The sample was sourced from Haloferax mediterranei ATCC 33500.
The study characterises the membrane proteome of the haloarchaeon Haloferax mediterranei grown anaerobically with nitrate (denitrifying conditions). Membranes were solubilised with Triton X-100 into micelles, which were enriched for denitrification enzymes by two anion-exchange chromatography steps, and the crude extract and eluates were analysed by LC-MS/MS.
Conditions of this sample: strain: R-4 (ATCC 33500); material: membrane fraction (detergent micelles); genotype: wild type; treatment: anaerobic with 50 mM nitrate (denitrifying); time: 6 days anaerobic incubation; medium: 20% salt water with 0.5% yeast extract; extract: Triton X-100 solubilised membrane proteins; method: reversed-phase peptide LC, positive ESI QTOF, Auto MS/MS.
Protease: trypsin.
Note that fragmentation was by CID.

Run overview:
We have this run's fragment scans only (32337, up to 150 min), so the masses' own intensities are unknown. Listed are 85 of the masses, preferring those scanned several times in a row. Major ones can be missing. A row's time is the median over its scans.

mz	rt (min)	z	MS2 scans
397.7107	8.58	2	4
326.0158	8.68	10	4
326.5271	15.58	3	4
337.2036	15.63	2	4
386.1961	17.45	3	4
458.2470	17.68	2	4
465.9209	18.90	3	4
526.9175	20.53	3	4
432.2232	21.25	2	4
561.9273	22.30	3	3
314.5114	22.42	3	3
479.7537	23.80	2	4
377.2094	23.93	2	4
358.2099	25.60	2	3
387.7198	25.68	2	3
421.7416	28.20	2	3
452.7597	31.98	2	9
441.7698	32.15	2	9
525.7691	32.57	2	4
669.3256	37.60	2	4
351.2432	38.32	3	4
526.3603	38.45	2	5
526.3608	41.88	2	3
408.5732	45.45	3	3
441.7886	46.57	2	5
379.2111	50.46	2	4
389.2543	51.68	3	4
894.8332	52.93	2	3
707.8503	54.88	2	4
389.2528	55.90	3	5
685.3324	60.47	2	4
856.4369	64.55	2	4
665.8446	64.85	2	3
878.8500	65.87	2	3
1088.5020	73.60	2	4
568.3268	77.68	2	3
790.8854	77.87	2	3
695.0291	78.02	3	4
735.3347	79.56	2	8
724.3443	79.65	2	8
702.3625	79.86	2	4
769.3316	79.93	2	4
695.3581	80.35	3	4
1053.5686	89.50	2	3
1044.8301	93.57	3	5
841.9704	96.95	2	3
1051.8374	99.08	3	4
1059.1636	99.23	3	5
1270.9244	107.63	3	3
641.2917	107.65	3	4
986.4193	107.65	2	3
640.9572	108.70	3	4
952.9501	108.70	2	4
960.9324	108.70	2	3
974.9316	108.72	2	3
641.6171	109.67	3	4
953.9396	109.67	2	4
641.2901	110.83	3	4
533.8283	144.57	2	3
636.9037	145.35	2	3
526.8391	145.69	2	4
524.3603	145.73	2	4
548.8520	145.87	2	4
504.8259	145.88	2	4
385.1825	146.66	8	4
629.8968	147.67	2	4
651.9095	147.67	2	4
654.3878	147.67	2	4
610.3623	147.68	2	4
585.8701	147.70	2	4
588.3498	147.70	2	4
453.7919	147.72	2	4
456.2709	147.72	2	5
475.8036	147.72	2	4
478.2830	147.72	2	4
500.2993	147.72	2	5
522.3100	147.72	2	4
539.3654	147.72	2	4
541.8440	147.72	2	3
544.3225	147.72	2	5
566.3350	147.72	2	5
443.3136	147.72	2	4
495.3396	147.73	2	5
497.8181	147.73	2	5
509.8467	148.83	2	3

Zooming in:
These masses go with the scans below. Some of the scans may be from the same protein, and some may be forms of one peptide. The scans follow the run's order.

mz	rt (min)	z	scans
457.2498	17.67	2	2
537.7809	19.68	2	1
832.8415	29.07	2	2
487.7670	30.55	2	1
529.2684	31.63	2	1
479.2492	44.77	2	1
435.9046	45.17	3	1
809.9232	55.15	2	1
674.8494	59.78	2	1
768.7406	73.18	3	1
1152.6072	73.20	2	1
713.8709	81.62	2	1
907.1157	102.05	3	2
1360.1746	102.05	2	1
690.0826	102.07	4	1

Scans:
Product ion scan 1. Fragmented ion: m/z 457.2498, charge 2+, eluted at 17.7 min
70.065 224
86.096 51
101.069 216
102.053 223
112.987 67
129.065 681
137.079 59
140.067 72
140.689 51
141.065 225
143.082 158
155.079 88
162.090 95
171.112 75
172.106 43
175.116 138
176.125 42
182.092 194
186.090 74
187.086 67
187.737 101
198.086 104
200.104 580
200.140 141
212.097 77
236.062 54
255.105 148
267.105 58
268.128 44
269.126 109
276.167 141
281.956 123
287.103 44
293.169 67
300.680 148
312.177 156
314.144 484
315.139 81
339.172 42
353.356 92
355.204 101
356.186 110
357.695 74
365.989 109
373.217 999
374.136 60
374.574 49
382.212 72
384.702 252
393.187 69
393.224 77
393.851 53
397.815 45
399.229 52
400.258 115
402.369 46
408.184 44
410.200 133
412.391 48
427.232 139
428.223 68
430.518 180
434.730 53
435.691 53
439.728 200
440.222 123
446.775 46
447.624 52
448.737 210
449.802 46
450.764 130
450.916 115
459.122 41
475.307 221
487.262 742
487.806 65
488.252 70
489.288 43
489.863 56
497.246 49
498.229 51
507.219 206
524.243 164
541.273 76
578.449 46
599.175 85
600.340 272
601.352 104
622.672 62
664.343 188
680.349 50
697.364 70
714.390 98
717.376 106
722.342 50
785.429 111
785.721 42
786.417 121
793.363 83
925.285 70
ID: GAANLNPTR 0.90
Identified fragments: 70.065 = imm P | 86.096 = imm L/I | 101.069 = a2 | 129.065 = b2 | 143.082 = int(AA) | 172.106 = a3 | 175.116 = y1 | 182.092 = b3-H2O | 200.104 = b3 | 276.167 = y2 | 300.680 = y5 2+ | 314.144 = b4 | 355.204 = y3-H2O | 356.186 = y3-NH3 | 357.695 = y6 2+ | 373.217 = y3 | 384.702 = y7-NH3 2+ | 393.224 = y7 2+ | 410.200 = b5-NH3 | 427.232 = b5 | 448.737 = prec-NH3 2+ | 487.262 = y4 | 524.243 = b6-NH3 | 541.273 = b6 | 600.340 = y5 | 697.364 = y6-NH3 | 714.390 = y6 | 722.342 = b8-NH3 | 785.429 = y7

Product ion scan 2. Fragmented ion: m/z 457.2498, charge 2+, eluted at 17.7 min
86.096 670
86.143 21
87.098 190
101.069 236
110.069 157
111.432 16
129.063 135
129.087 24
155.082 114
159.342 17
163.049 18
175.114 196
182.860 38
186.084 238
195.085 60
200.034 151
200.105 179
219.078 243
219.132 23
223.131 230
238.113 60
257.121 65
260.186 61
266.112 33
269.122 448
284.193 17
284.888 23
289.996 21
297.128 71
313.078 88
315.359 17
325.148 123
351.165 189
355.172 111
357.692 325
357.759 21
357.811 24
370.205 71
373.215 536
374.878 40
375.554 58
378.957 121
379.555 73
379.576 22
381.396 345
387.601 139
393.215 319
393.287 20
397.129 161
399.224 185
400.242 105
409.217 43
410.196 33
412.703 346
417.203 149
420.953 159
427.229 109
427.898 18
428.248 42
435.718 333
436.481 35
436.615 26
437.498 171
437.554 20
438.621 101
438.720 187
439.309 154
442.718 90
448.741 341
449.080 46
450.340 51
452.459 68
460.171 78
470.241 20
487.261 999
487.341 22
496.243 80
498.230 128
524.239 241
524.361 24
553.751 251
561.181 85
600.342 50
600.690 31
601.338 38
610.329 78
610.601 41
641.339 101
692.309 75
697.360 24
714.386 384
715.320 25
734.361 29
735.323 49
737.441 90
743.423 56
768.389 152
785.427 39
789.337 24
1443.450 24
The same precursor as scan 1 and at about the same time. The peaks in common include scan 1's b5, y3, y4, y5, y6, y6 2+, y7 and y7 2+.
ID: GAANLNPTR 0.90
Identified fragments: 86.096 = imm L/I | 101.069 = a2 | 200.105 = b3 | 257.121 = int(AAN) | 357.692 = y6 2+ | 370.205 = int(AANL) | 373.215 = y3 | 393.215 = y7 2+ | 409.217 = b5-H2O | 410.196 = b5-NH3 | 427.229 = b5 | 448.741 = prec-NH3 2+ | 470.241 = y4-NH3 | 487.261 = y4 | 524.239 = b6-NH3 | 600.342 = y5 | 697.360 = y6-NH3 | 714.386 = y6 | 768.389 = y7-NH3 | 785.427 = y7

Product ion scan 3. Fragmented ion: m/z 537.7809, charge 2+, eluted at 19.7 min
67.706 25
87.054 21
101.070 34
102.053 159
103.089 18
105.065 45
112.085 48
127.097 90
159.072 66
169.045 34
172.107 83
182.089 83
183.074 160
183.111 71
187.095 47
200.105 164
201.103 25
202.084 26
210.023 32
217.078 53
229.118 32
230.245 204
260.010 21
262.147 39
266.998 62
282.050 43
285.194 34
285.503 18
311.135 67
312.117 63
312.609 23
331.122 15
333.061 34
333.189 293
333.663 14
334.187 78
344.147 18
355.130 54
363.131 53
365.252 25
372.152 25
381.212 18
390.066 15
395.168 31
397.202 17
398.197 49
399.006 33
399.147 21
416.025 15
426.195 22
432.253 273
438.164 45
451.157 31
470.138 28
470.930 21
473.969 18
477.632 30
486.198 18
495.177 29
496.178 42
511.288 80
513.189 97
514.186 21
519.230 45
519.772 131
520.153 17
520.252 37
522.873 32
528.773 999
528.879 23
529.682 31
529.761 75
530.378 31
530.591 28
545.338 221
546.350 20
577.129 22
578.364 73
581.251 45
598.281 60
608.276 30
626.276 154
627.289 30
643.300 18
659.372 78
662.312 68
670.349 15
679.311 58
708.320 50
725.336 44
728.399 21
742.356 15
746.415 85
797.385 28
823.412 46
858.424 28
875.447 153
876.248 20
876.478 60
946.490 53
ID: QAESNIVASR 0.99
Identified fragments: 87.054 = imm N | 101.070 = a1 | 102.053 = imm E | 112.085 = imm R-NH3 | 172.107 = a2 | 182.089 = b2-H2O | 183.074 = b2-NH3 | 200.105 = b2 | 262.147 = y2 | 311.135 = b3-H2O | 312.117 = b3-NH3 | 331.122 = int(ESN) | 333.189 = y3 | 399.147 = b4-NH3 | 432.253 = y4 | 513.189 = b5-NH3 | 528.773 = prec-H2O 2+ | 545.338 = y5 | 626.276 = b6-NH3 | 643.300 = b6 | 659.372 = y6 | 725.336 = b7-NH3 | 728.399 = y7-H2O | 742.356 = b7 | 746.415 = y7 | 858.424 = y8-NH3 | 875.447 = y8 | 946.490 = y9

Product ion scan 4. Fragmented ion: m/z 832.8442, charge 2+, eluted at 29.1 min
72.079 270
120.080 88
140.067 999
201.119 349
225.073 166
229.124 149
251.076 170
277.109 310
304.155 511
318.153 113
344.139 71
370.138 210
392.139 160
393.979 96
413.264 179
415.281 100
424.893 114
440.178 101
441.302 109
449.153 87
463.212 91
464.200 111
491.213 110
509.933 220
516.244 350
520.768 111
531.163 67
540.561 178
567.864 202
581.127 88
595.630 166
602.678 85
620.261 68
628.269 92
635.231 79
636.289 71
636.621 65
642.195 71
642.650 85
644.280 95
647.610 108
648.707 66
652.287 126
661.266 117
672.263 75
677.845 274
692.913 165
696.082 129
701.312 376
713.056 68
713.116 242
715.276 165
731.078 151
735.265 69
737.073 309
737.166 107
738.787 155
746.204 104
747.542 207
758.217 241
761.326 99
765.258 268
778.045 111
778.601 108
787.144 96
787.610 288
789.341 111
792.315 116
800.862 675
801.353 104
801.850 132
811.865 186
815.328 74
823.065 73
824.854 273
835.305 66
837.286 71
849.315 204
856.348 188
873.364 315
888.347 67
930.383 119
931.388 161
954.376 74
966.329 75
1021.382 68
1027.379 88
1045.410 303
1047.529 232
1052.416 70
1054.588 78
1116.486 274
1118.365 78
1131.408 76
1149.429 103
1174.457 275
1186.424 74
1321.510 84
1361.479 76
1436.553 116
ID: VEDFEN(deam)GGDGGAPDER 0.85
Identified fragments: 72.079 = imm V | 120.080 = imm F | 344.139 = b3 | 491.213 = b4 | 516.244 = y4 | 620.261 = b5 | 661.266 = y13 2+ | 701.312 = y7 | 792.315 = b7 | 849.315 = b8 | 856.348 = y9-NH3 | 873.364 = y9 | 930.383 = y10 | 1021.382 = b10 | 1045.410 = y11 | 1131.408 = b12-H2O | 1149.429 = b12 | 1174.457 = y12 | 1321.510 = y13 | 1436.553 = y14

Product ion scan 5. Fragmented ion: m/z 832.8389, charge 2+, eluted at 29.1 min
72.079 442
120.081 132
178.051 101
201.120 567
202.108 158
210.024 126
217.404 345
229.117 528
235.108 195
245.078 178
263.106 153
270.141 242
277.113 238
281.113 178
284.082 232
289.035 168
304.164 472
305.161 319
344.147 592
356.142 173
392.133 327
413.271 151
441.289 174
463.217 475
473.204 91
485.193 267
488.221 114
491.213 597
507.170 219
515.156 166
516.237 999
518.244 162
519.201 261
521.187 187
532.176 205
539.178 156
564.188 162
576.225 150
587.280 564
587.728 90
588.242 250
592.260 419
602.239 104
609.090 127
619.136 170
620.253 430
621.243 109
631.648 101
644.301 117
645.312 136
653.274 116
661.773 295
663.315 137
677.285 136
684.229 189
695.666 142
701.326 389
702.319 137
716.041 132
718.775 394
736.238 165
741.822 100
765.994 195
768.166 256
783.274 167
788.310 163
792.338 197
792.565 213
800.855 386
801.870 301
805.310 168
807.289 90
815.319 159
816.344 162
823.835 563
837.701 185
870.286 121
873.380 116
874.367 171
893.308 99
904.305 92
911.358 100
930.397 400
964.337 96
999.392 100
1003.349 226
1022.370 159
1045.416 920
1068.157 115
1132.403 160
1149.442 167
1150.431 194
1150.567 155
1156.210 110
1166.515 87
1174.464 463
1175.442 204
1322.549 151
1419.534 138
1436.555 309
Same precursor as scan 4 and at about the same time. Shared peaks include scan 4's b12, y4, y7, y9, y10, y11, y12 and y14.
ID: VEDFEN(deam)GGDGGAPDER 0.99
Identified fragments: 72.079 = imm V | 120.081 = imm F | 201.120 = a2 | 229.117 = b2 | 245.078 = int(ED) | 304.164 = y2 | 344.147 = b3 | 463.217 = a4 | 473.204 = b4-H2O | 491.213 = b4 | 507.170 = int(DFEN(deam)) | 516.237 = y4 | 521.187 = int(EDFE) | 587.280 = y5 | 587.728 = y12 2+ | 592.260 = a5 | 602.239 = b5-H2O | 620.253 = b5 | 644.301 = y6 | 701.326 = y7 | 718.775 = y14 2+ | 816.344 = y8 | 823.835 = prec-H2O 2+ | 873.380 = y9 | 930.397 = y10 | 964.337 = b9 | 1003.349 = b10-H2O | 1045.416 = y11 | 1132.403 = b12-NH3 | 1149.442 = b12 | 1174.464 = y12 | 1419.534 = y14-NH3 | 1436.555 = y14

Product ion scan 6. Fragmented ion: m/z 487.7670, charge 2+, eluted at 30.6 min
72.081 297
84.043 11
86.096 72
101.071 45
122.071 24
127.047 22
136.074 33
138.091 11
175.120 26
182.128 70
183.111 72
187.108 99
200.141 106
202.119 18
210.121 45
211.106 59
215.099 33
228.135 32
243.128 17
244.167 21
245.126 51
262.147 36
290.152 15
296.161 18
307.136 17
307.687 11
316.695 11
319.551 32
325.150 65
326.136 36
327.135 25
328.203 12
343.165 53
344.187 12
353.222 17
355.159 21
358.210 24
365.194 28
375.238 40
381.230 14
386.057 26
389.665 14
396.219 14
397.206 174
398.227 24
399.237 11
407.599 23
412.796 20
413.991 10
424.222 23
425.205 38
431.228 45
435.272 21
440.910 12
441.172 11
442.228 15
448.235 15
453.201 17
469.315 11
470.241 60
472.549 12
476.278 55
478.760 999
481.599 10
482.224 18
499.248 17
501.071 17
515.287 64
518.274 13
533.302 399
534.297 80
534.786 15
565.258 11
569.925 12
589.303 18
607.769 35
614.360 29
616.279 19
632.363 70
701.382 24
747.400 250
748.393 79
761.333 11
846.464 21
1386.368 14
ID: QVDVGTISR 0.99
Identified fragments: 72.081 = imm V | 84.043 = imm Q-NH3 | 86.096 = imm L/I | 101.071 = a1 | 175.120 = y1 | 200.141 = a2 | 210.121 = b2-H2O | 211.106 = b2-NH3 | 228.135 = b2 | 245.126 = y2-NH3 | 262.147 = y2 | 307.687 = y6-H2O 2+ | 316.695 = y6 2+ | 325.150 = b3-H2O | 326.136 = b3-NH3 | 343.165 = b3 | 358.210 = y3-NH3 | 365.194 = y7-H2O 2+ | 375.238 = y3 | 424.222 = b4-H2O | 425.205 = b4-NH3 | 442.228 = b4 | 476.278 = y4 | 478.760 = prec-H2O 2+ | 482.224 = b5-NH3 | 499.248 = b5 | 515.287 = y5-H2O | 533.302 = y5 | 614.360 = y6-H2O | 632.363 = y6 | 747.400 = y7 | 846.464 = y8

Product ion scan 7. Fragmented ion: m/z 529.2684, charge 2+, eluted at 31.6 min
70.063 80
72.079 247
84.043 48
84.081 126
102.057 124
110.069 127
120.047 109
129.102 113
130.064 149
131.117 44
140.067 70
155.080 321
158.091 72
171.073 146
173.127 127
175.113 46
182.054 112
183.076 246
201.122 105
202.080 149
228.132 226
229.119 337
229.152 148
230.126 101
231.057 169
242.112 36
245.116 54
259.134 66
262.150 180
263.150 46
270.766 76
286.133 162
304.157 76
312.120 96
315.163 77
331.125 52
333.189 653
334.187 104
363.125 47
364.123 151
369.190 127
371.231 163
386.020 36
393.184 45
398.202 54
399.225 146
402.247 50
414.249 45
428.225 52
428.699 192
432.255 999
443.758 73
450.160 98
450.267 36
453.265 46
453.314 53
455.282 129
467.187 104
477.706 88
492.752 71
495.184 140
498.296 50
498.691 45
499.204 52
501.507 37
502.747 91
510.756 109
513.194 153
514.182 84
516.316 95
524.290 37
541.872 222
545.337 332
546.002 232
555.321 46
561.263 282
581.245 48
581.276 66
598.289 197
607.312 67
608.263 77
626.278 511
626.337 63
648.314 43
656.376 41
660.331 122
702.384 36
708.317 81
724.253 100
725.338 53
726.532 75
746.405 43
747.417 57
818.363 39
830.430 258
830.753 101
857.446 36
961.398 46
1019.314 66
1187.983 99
Compared with scan 3, this peptide measures about 17.02 Da lighter. Shared peaks include that scan's y2, y3, y4, y5 and y7. Shifted by that mass: that scan's b2 to 183.076, b6 to 626.278, b7 to 725.338.
ID: (pyro)-QAESNIVASR 0.99
Identified fragments: 72.079 = imm V | 84.043 = a1 | 155.080 = a2 | 158.091 = y1-NH3 | 183.076 = b2 | 262.150 = y2 | 312.120 = b3 | 315.163 = int(SNI) | 331.125 = int(ESN) | 333.189 = y3 | 371.231 = int(IVAS) | 414.249 = y4-H2O | 432.255 = y4 | 495.184 = b5-H2O | 513.194 = b5 | 545.337 = y5 | 608.263 = b6-H2O | 626.278 = b6 | 708.317 = b7-NH3 | 725.338 = b7 | 746.405 = y7 | 857.446 = y8-H2O
Likely co-fragmented peptide: VEGLVAADER (2+, m/z 529.78): 229.119 = b2 | 399.225 = b4 | 561.263 = y5 | 660.331 = y6 | 830.430 = y8

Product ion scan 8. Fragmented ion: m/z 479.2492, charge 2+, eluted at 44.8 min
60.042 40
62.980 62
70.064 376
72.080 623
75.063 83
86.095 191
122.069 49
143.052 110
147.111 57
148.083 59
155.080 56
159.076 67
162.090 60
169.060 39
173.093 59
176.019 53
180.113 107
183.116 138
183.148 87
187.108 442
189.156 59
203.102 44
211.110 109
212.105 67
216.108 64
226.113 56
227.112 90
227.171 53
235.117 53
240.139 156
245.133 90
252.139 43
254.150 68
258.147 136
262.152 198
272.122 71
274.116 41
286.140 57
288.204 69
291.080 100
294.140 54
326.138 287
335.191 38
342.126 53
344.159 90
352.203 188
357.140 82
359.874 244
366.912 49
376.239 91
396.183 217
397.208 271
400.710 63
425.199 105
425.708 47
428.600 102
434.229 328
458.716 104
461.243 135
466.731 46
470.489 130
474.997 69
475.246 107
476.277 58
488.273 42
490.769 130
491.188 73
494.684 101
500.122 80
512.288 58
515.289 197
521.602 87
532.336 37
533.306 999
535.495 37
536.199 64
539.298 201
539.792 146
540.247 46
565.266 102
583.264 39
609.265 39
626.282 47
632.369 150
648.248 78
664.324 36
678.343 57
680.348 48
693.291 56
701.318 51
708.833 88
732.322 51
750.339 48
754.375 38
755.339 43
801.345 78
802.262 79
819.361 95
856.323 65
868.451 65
Relative to scan 6, this peptide measures about 17.04 Da lighter. Shared peaks include that scan's y2, y4, y5 and y6. Moved by the same mass: scan 6's b3 to 326.138, b4 to 425.199.
ID: (pyro)-QVDVGTISR 0.90
Identified fragments: 72.080 = imm V | 86.095 = imm L/I | 183.116 = a2 | 211.110 = b2 | 258.147 = y5-H2O 2+ | 262.152 = y2 | 272.122 = int(DVG) | 326.138 = b3 | 397.208 = a4 | 425.199 = b4 | 476.277 = y4 | 515.289 = y5-H2O | 533.306 = y5 | 565.266 = b6-H2O | 583.264 = b6 | 632.369 = y6 | 678.343 = b7-H2O

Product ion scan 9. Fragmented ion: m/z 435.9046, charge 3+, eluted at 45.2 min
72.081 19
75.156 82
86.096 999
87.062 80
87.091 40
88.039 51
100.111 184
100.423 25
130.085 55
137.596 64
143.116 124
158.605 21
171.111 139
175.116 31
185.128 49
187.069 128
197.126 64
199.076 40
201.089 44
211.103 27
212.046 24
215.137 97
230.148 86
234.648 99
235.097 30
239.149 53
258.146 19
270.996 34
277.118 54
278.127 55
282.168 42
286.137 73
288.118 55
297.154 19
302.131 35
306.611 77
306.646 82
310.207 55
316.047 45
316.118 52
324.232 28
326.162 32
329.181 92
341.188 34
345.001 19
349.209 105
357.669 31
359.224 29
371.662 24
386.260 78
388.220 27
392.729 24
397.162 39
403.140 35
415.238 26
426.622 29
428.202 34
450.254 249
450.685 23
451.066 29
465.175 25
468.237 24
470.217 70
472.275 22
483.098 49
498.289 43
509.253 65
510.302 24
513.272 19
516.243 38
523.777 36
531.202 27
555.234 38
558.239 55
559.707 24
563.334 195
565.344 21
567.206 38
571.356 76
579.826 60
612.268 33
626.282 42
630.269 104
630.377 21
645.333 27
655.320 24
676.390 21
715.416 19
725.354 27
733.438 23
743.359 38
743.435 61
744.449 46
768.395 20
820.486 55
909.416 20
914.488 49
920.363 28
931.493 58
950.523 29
ID: AVDAESGLLTTTK 0.90
Identified fragments: 72.081 = imm V | 86.096 = imm L/I | 88.039 = imm D | 130.085 = y1-NH3 | 143.116 = a2 | 171.111 = b2 | 187.069 = int(DA) | 197.126 = int(LT-H2O) | 215.137 = int(LT) | 230.148 = y2-H2O | 258.146 = a3 | 282.168 = y5 2+ | 286.137 = b3 | 288.118 = int(AES) | 349.209 = y3 | 403.140 = int(DAES) | 450.254 = y4 | 555.234 = b6-H2O | 563.334 = y5 | 612.268 = b7-H2O | 630.269 = b7 | 715.416 = y7-H2O | 725.354 = b8-H2O | 733.438 = y7 | 743.359 = b8 | 820.486 = y8 | 931.493 = y9-H2O

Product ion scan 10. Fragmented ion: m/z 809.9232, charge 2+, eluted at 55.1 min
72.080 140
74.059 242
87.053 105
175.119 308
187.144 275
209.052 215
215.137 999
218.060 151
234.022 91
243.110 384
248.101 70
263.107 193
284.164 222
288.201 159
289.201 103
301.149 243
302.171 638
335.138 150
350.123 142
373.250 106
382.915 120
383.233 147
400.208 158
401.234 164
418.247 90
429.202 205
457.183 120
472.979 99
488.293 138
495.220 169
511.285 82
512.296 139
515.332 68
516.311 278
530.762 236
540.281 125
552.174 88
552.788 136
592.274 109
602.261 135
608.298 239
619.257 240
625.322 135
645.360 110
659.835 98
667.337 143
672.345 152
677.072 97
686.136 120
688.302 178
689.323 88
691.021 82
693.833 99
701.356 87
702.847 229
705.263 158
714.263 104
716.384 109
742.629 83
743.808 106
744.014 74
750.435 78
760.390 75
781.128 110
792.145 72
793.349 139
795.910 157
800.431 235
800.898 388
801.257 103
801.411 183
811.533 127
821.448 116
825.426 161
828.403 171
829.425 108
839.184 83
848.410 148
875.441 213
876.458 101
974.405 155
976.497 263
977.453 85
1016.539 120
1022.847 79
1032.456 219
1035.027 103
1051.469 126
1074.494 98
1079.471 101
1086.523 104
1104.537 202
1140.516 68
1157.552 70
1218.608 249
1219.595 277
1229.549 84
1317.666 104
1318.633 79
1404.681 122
ID: TISVNQTTEEVELR 0.90
Identified fragments: 72.080 = imm V | 74.059 = a1 | 87.053 = imm N | 175.119 = y1 | 187.144 = a2 | 215.137 = b2 | 284.164 = b3-H2O | 288.201 = y2 | 301.149 = int(SVN) | 302.171 = b3 | 383.233 = b4-H2O | 401.234 = b4 | 516.311 = y4 | 552.788 = y9 2+ | 625.322 = b6-H2O | 645.360 = y5 | 693.833 = y12-H2O 2+ | 702.847 = y12 2+ | 800.898 = prec-H2O 2+ | 801.411 = prec-NH3 2+ | 828.403 = b8-NH3 | 875.441 = y7 | 976.497 = y8 | 1086.523 = y9-H2O | 1104.537 = y9 | 1218.608 = y10 | 1317.666 = y11 | 1404.681 = y12

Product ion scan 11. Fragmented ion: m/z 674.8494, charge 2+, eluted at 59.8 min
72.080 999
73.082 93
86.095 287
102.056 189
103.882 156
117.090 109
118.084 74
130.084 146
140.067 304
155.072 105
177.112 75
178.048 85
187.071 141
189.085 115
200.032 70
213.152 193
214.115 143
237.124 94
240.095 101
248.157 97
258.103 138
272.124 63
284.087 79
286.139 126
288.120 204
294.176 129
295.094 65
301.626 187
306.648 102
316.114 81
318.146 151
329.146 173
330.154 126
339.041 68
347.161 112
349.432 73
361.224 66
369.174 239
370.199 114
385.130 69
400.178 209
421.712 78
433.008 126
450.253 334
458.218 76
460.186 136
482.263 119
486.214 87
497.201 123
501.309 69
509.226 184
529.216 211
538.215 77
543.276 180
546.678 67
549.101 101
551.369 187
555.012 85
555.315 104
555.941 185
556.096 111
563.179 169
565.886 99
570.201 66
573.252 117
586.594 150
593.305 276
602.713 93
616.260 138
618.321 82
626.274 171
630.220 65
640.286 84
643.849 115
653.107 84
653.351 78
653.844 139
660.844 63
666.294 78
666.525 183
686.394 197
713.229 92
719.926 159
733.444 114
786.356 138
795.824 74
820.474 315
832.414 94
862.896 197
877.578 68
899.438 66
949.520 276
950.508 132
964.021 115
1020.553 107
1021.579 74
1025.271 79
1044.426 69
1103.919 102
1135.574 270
Relative to scan 9, this peptide measures about 42.99 Da heavier. Shared peaks include that scan's y4, y7 and y8. Moved by the same mass: that scan's b8 to 786.356.
ID: (carb)-AVDAESGLLTTTK 0.85
Identified fragments: 72.080 = imm V | 73.082 = imm V isotope | 86.095 = imm L/I | 102.056 = imm E | 130.084 = y1-NH3 | 214.115 = b2 | 248.157 = y2 | 286.139 = int(VDA) | 316.114 = int(DAE) | 329.146 = b3 | 400.178 = b4 | 450.253 = y4 | 529.216 = b5 | 616.260 = b6 | 733.444 = y7 | 786.356 = b8 | 820.474 = y8 | 899.438 = b9 | 949.520 = y9 | 1020.553 = y10 | 1135.574 = y11

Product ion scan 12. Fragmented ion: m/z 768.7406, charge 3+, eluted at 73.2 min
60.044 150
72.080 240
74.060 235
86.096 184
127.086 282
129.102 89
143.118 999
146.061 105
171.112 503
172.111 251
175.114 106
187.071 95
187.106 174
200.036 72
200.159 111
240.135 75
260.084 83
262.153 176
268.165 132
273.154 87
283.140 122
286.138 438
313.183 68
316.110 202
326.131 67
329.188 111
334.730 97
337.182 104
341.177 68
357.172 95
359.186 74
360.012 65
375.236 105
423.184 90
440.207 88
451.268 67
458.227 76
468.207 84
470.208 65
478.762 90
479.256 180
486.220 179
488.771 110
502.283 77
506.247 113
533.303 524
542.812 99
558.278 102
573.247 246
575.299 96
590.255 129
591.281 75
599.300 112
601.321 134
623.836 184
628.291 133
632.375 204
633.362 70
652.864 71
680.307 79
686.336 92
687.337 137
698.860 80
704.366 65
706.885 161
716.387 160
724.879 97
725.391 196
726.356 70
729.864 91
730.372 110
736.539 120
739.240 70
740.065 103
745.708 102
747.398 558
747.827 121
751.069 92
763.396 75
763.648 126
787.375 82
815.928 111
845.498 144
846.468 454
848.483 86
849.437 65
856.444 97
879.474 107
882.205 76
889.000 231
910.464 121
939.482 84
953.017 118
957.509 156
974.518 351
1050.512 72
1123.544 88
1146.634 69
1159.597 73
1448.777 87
Compared with scan 9, this peptide measures about 998.51 Da heavier. Shared peaks include that scan's b2 and b3. Moved by the same mass: that scan's y4 to 1448.777 (y13 here).
ID: AVDAESGLLTTTK(carb)QVDVGTISR 0.90
Identified fragments: 60.044 = imm S | 72.080 = imm V | 74.060 = imm T | 86.096 = imm L/I | 143.118 = a2 | 171.112 = b2 | 187.071 = int(DA) | 262.153 = y2 | 273.154 = int(TK(carb)) | 286.138 = b3 | 357.172 = b4 | 375.236 = y3 | 458.227 = a5 | 468.207 = b5-H2O | 478.762 = y9-H2O 2+ | 479.256 = y9-NH3 2+ | 486.220 = b5 | 533.303 = y5 | 573.247 = b6 | 623.836 = y11 2+ | 632.375 = y6 | 716.387 = y13-NH3 2+ | 724.879 = y13 2+ | 729.864 = b14 2+ | 730.372 = y7-NH3 | 747.398 = y7 | 846.468 = y8 | 856.444 = b9 | 939.482 = b10-H2O | 957.509 = y9-NH3 | 974.518 = y9 | 1159.597 = b12 | 1448.777 = y13

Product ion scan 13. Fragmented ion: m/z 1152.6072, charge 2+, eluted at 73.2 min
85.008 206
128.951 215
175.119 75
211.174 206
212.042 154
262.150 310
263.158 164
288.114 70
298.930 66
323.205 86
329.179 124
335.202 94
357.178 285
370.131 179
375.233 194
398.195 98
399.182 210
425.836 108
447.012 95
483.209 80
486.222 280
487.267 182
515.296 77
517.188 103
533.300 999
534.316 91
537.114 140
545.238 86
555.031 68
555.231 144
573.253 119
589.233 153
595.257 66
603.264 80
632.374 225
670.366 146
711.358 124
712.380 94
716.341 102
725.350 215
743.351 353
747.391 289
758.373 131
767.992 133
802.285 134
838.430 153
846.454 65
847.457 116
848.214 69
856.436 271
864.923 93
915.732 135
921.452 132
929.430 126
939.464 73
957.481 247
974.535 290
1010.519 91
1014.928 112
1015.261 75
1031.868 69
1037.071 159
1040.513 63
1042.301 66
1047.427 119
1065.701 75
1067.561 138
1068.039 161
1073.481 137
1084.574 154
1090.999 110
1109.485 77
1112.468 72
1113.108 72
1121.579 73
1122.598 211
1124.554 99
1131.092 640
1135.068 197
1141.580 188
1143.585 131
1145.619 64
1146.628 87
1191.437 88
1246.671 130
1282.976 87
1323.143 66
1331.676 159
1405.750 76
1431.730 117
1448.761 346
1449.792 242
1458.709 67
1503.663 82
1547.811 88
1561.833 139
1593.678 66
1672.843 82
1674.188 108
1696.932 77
Same neutral mass as scan 12, in a different charge state and at about the same time. Recurring here: scan 12's y2, y3, y5, y6, y7, y8, y9 and y13.
ID: AVDAESGLLTTTK(carb)QVDVGTISR 0.90
Identified fragments: 175.119 = y1 | 262.150 = y2 | 329.179 = a4 | 357.178 = b4 | 375.233 = y3 | 486.222 = b5 | 515.296 = y5-H2O | 533.300 = y5 | 555.231 = b6-H2O | 573.253 = b6 | 632.374 = y6 | 725.350 = b8-H2O | 743.351 = b8 | 747.391 = y7 | 838.430 = b9-H2O | 846.454 = y8 | 856.436 = b9 | 939.464 = b10-H2O | 957.481 = b10 | 974.535 = y9 | 1040.513 = b11-H2O | 1067.561 = y20 2+ | 1141.580 = b12-H2O | 1143.585 = prec-H2O 2+ | 1145.619 = y10 | 1146.628 = y10 isotope | 1246.671 = y11 | 1431.730 = y13-NH3 | 1448.761 = y13 | 1561.833 = y14 | 1672.843 = b16

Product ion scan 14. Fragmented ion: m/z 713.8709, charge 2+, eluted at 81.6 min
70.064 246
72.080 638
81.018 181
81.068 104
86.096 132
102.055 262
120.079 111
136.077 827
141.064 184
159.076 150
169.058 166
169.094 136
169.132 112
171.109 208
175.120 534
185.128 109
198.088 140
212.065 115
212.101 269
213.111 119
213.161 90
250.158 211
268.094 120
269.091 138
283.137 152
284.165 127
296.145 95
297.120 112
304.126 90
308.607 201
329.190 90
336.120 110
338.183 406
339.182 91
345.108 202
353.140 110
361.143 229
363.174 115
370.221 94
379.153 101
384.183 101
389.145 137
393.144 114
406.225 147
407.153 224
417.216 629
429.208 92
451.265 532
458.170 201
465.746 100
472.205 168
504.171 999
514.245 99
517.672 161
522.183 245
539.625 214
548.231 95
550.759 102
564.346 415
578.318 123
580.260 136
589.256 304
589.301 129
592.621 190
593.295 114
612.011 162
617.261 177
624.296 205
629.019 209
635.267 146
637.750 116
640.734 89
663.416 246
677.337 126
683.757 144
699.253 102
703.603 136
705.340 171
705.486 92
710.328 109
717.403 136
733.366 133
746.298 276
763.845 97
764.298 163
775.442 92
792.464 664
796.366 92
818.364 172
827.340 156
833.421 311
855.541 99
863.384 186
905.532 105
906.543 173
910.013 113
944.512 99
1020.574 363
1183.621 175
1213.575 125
ID: EGGYDIEVILYR 0.90
Identified fragments: 72.080 = imm V | 86.096 = imm L/I | 102.055 = a1 | 136.077 = imm Y | 159.076 = a2 | 169.058 = b2-H2O | 175.120 = y1 | 213.161 = int(VI) | 336.120 = int(GYD) | 338.183 = y2 | 389.145 = b4-H2O | 407.153 = b4 | 451.265 = y3 | 504.171 = b5-H2O | 522.183 = b5 | 564.346 = y4 | 617.261 = b6-H2O | 635.267 = b6 | 663.416 = y5 | 705.340 = prec-NH3 2+ | 746.298 = b7-H2O | 764.298 = b7 | 775.442 = y6-NH3 | 792.464 = y6 | 863.384 = b8 | 905.532 = y7 | 1020.574 = y8 | 1183.621 = y9

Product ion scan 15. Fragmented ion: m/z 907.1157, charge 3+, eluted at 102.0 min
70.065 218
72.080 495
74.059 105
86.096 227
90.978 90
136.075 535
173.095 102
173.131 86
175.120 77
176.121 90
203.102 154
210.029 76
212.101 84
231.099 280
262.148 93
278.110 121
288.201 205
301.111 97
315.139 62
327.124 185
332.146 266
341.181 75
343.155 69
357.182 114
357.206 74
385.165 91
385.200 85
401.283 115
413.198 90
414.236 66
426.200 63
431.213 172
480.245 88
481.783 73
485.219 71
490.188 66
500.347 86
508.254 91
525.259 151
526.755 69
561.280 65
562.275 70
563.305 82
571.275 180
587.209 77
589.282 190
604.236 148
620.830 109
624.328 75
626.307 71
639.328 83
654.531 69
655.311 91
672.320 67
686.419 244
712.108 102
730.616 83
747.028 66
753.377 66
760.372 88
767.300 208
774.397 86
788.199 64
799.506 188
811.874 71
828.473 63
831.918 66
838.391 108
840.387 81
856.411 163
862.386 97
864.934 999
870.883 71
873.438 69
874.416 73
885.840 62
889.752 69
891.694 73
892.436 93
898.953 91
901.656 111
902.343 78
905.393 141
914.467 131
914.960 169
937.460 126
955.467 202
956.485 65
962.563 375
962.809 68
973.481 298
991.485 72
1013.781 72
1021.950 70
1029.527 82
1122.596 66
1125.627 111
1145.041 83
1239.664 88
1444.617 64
ID: TETVSATTTVPNDYNYYIDAVLLR 0.90
Identified fragments: 70.065 = imm P | 72.080 = imm V | 74.059 = a1 | 86.096 = imm L/I | 136.075 = imm Y | 175.120 = y1 | 203.102 = a2 | 212.101 = int(PN) | 231.099 = b2 | 288.201 = y2 | 332.146 = b3 | 401.283 = y3 | 413.198 = b4-H2O | 426.200 = int(VPND) | 431.213 = b4 | 481.783 = y8 2+ | 500.347 = y4 | 571.275 = b6-H2O | 589.282 = b6 | 604.236 = int(YNYY) | 672.320 = b7-H2O | 686.419 = y6 | 767.300 = int(PNDYNY) | 799.506 = y7 | 856.411 = y14-NH3 2+ | 864.934 = y14 2+ | 873.438 = y23 3+ | 874.416 = b9-H2O | 892.436 = b9 | 914.467 = y15 2+ | 956.485 = y16-NH3 2+ | 962.563 = y8 | 973.481 = b10-H2O | 991.485 = b10 | 1125.627 = y9 | 1239.664 = y10

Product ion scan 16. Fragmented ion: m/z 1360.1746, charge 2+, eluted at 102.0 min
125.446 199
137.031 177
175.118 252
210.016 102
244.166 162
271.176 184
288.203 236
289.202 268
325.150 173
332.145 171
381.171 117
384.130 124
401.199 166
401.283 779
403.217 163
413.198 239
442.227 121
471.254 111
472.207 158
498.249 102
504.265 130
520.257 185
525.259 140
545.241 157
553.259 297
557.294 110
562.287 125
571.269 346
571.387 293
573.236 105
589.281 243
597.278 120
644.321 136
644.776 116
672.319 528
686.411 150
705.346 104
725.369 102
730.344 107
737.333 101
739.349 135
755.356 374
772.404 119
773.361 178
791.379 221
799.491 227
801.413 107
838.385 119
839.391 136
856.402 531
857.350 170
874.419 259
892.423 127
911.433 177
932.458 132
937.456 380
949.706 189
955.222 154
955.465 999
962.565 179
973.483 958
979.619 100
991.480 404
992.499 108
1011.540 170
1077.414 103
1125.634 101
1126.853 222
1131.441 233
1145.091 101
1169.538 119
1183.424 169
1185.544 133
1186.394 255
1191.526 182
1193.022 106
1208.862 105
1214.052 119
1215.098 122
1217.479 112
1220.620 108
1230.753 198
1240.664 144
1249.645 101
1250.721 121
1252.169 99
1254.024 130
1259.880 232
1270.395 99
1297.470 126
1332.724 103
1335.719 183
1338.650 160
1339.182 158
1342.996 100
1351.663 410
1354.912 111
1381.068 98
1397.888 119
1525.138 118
Same neutral mass as scan 15, in a different charge state and at about the same time. Shared peaks include scan 15's b10, y1, y2, y3, y6, y7, y8 and y9.
ID: TETVSATTTVPNDYNYYIDAVLLR 0.99
Identified fragments: 175.118 = y1 | 271.176 = y2-NH3 | 288.203 = y2 | 332.145 = b3 | 401.283 = y3 | 403.217 = int(TTTV) | 413.198 = b4-H2O | 571.269 = b6-H2O | 571.387 = y5 | 589.281 = b6 | 672.319 = b7-H2O | 686.411 = y6 | 773.361 = b8-H2O | 791.379 = b8 | 799.491 = y7 | 874.419 = b9-H2O | 892.423 = b9 | 962.565 = y8 | 973.483 = b10-H2O | 991.480 = b10 | 1125.634 = y9 | 1145.091 = y20 2+ | 1185.544 = b12-NH3 | 1351.663 = prec-NH3 2+

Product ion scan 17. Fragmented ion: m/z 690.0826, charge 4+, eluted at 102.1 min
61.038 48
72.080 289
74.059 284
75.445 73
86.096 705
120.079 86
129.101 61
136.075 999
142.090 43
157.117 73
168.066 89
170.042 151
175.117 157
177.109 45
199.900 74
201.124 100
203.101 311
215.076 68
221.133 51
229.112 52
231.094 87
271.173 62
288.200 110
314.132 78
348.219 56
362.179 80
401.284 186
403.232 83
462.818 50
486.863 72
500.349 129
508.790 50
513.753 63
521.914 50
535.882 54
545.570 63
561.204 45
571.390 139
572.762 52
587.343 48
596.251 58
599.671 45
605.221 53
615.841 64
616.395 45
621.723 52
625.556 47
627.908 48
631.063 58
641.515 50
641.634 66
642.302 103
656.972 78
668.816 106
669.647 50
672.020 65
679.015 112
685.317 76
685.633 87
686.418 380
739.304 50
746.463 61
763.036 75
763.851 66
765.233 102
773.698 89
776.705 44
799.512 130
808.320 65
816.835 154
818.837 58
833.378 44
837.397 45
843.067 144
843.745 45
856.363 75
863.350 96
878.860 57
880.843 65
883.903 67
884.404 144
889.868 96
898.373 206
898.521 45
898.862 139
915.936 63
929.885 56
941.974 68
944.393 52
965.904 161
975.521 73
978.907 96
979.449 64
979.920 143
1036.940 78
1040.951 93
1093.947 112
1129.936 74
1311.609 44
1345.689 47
ID: TETVSATTTVPNDYNYYIDAVLLR with a calcium ion in place of two protons (+37.947 Da) (unlocalised) 0.40
Identified fragments: 72.080 = imm V | 74.059 = a1 | 86.096 = imm L/I | 136.075 = imm Y | 175.117 = y1 | 203.101 = a2 | 231.094 = b2 | 271.173 = y2-NH3 | 288.200 = y2 | 314.132 = b3-H2O | 401.284 = y3 | 500.349 = y4 | 571.390 = y5 | 686.418 = y6 | 799.512 = y7 | 883.903 = y14 2+

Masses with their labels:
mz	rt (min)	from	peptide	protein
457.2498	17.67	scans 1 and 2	GAANLNPTR	PGF-CTERM sorting domain-containing protein (I3R7M6)
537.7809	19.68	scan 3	QAESNIVASR	PGF-CTERM sorting domain-containing protein (I3R7M6)
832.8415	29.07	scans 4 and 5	VEDFEN(deam)GGDGGAPDER	PGF-CTERM sorting domain-containing protein (I3R7M6)
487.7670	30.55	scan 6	QVDVGTISR	PGF-CTERM sorting domain-containing protein (I3R7M6)
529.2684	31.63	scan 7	(pyro)-QAESNIVASR	PGF-CTERM sorting domain-containing protein (I3R7M6)
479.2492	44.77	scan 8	(pyro)-QVDVGTISR	PGF-CTERM sorting domain-containing protein (I3R7M6)
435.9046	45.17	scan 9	AVDAESGLLTTTK	PGF-CTERM sorting domain-containing protein (I3R7M6)
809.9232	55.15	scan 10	TISVNQTTEEVELR	PGF-CTERM sorting domain-containing protein (I3R7M6)
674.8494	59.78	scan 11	(carb)-AVDAESGLLTTTK	PGF-CTERM sorting domain-containing protein (I3R7M6)
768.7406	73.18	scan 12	AVDAESGLLTTTK(carb)QVDVGTISR	PGF-CTERM sorting domain-containing protein (I3R7M6)
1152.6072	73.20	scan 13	AVDAESGLLTTTK(carb)QVDVGTISR	PGF-CTERM sorting domain-containing protein (I3R7M6)
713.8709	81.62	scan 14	EGGYDIEVILYR	PGF-CTERM sorting domain-containing protein (I3R7M6)
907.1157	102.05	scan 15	TETVSATTTVPNDYNYYIDAVLLR	PGF-CTERM sorting domain-containing protein (I3R7M6)
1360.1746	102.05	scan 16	TETVSATTTVPNDYNYYIDAVLLR	PGF-CTERM sorting domain-containing protein (I3R7M6)
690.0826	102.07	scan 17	TETVSATTTVPNDYNYYIDAVLLR and a calcium ion in place of two protons (+37.947 Da), position not fixed by the fragments (only a guess)	PGF-CTERM sorting domain-containing protein (I3R7M6), if the peptide is right

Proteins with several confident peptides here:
- Scans 1, 2, 3, 4, 5, 6, 7, 8, 9, 10, 11, 12, 13, 14, 15 and 16: 9 peptides of PGF-CTERM sorting domain-containing protein (HFX_2555, I3R7M6). These scans cover residues 84-105, 120-131, 208-217, 230-253 and 263-301 of its 336 residues. Scan 17 may belong here too.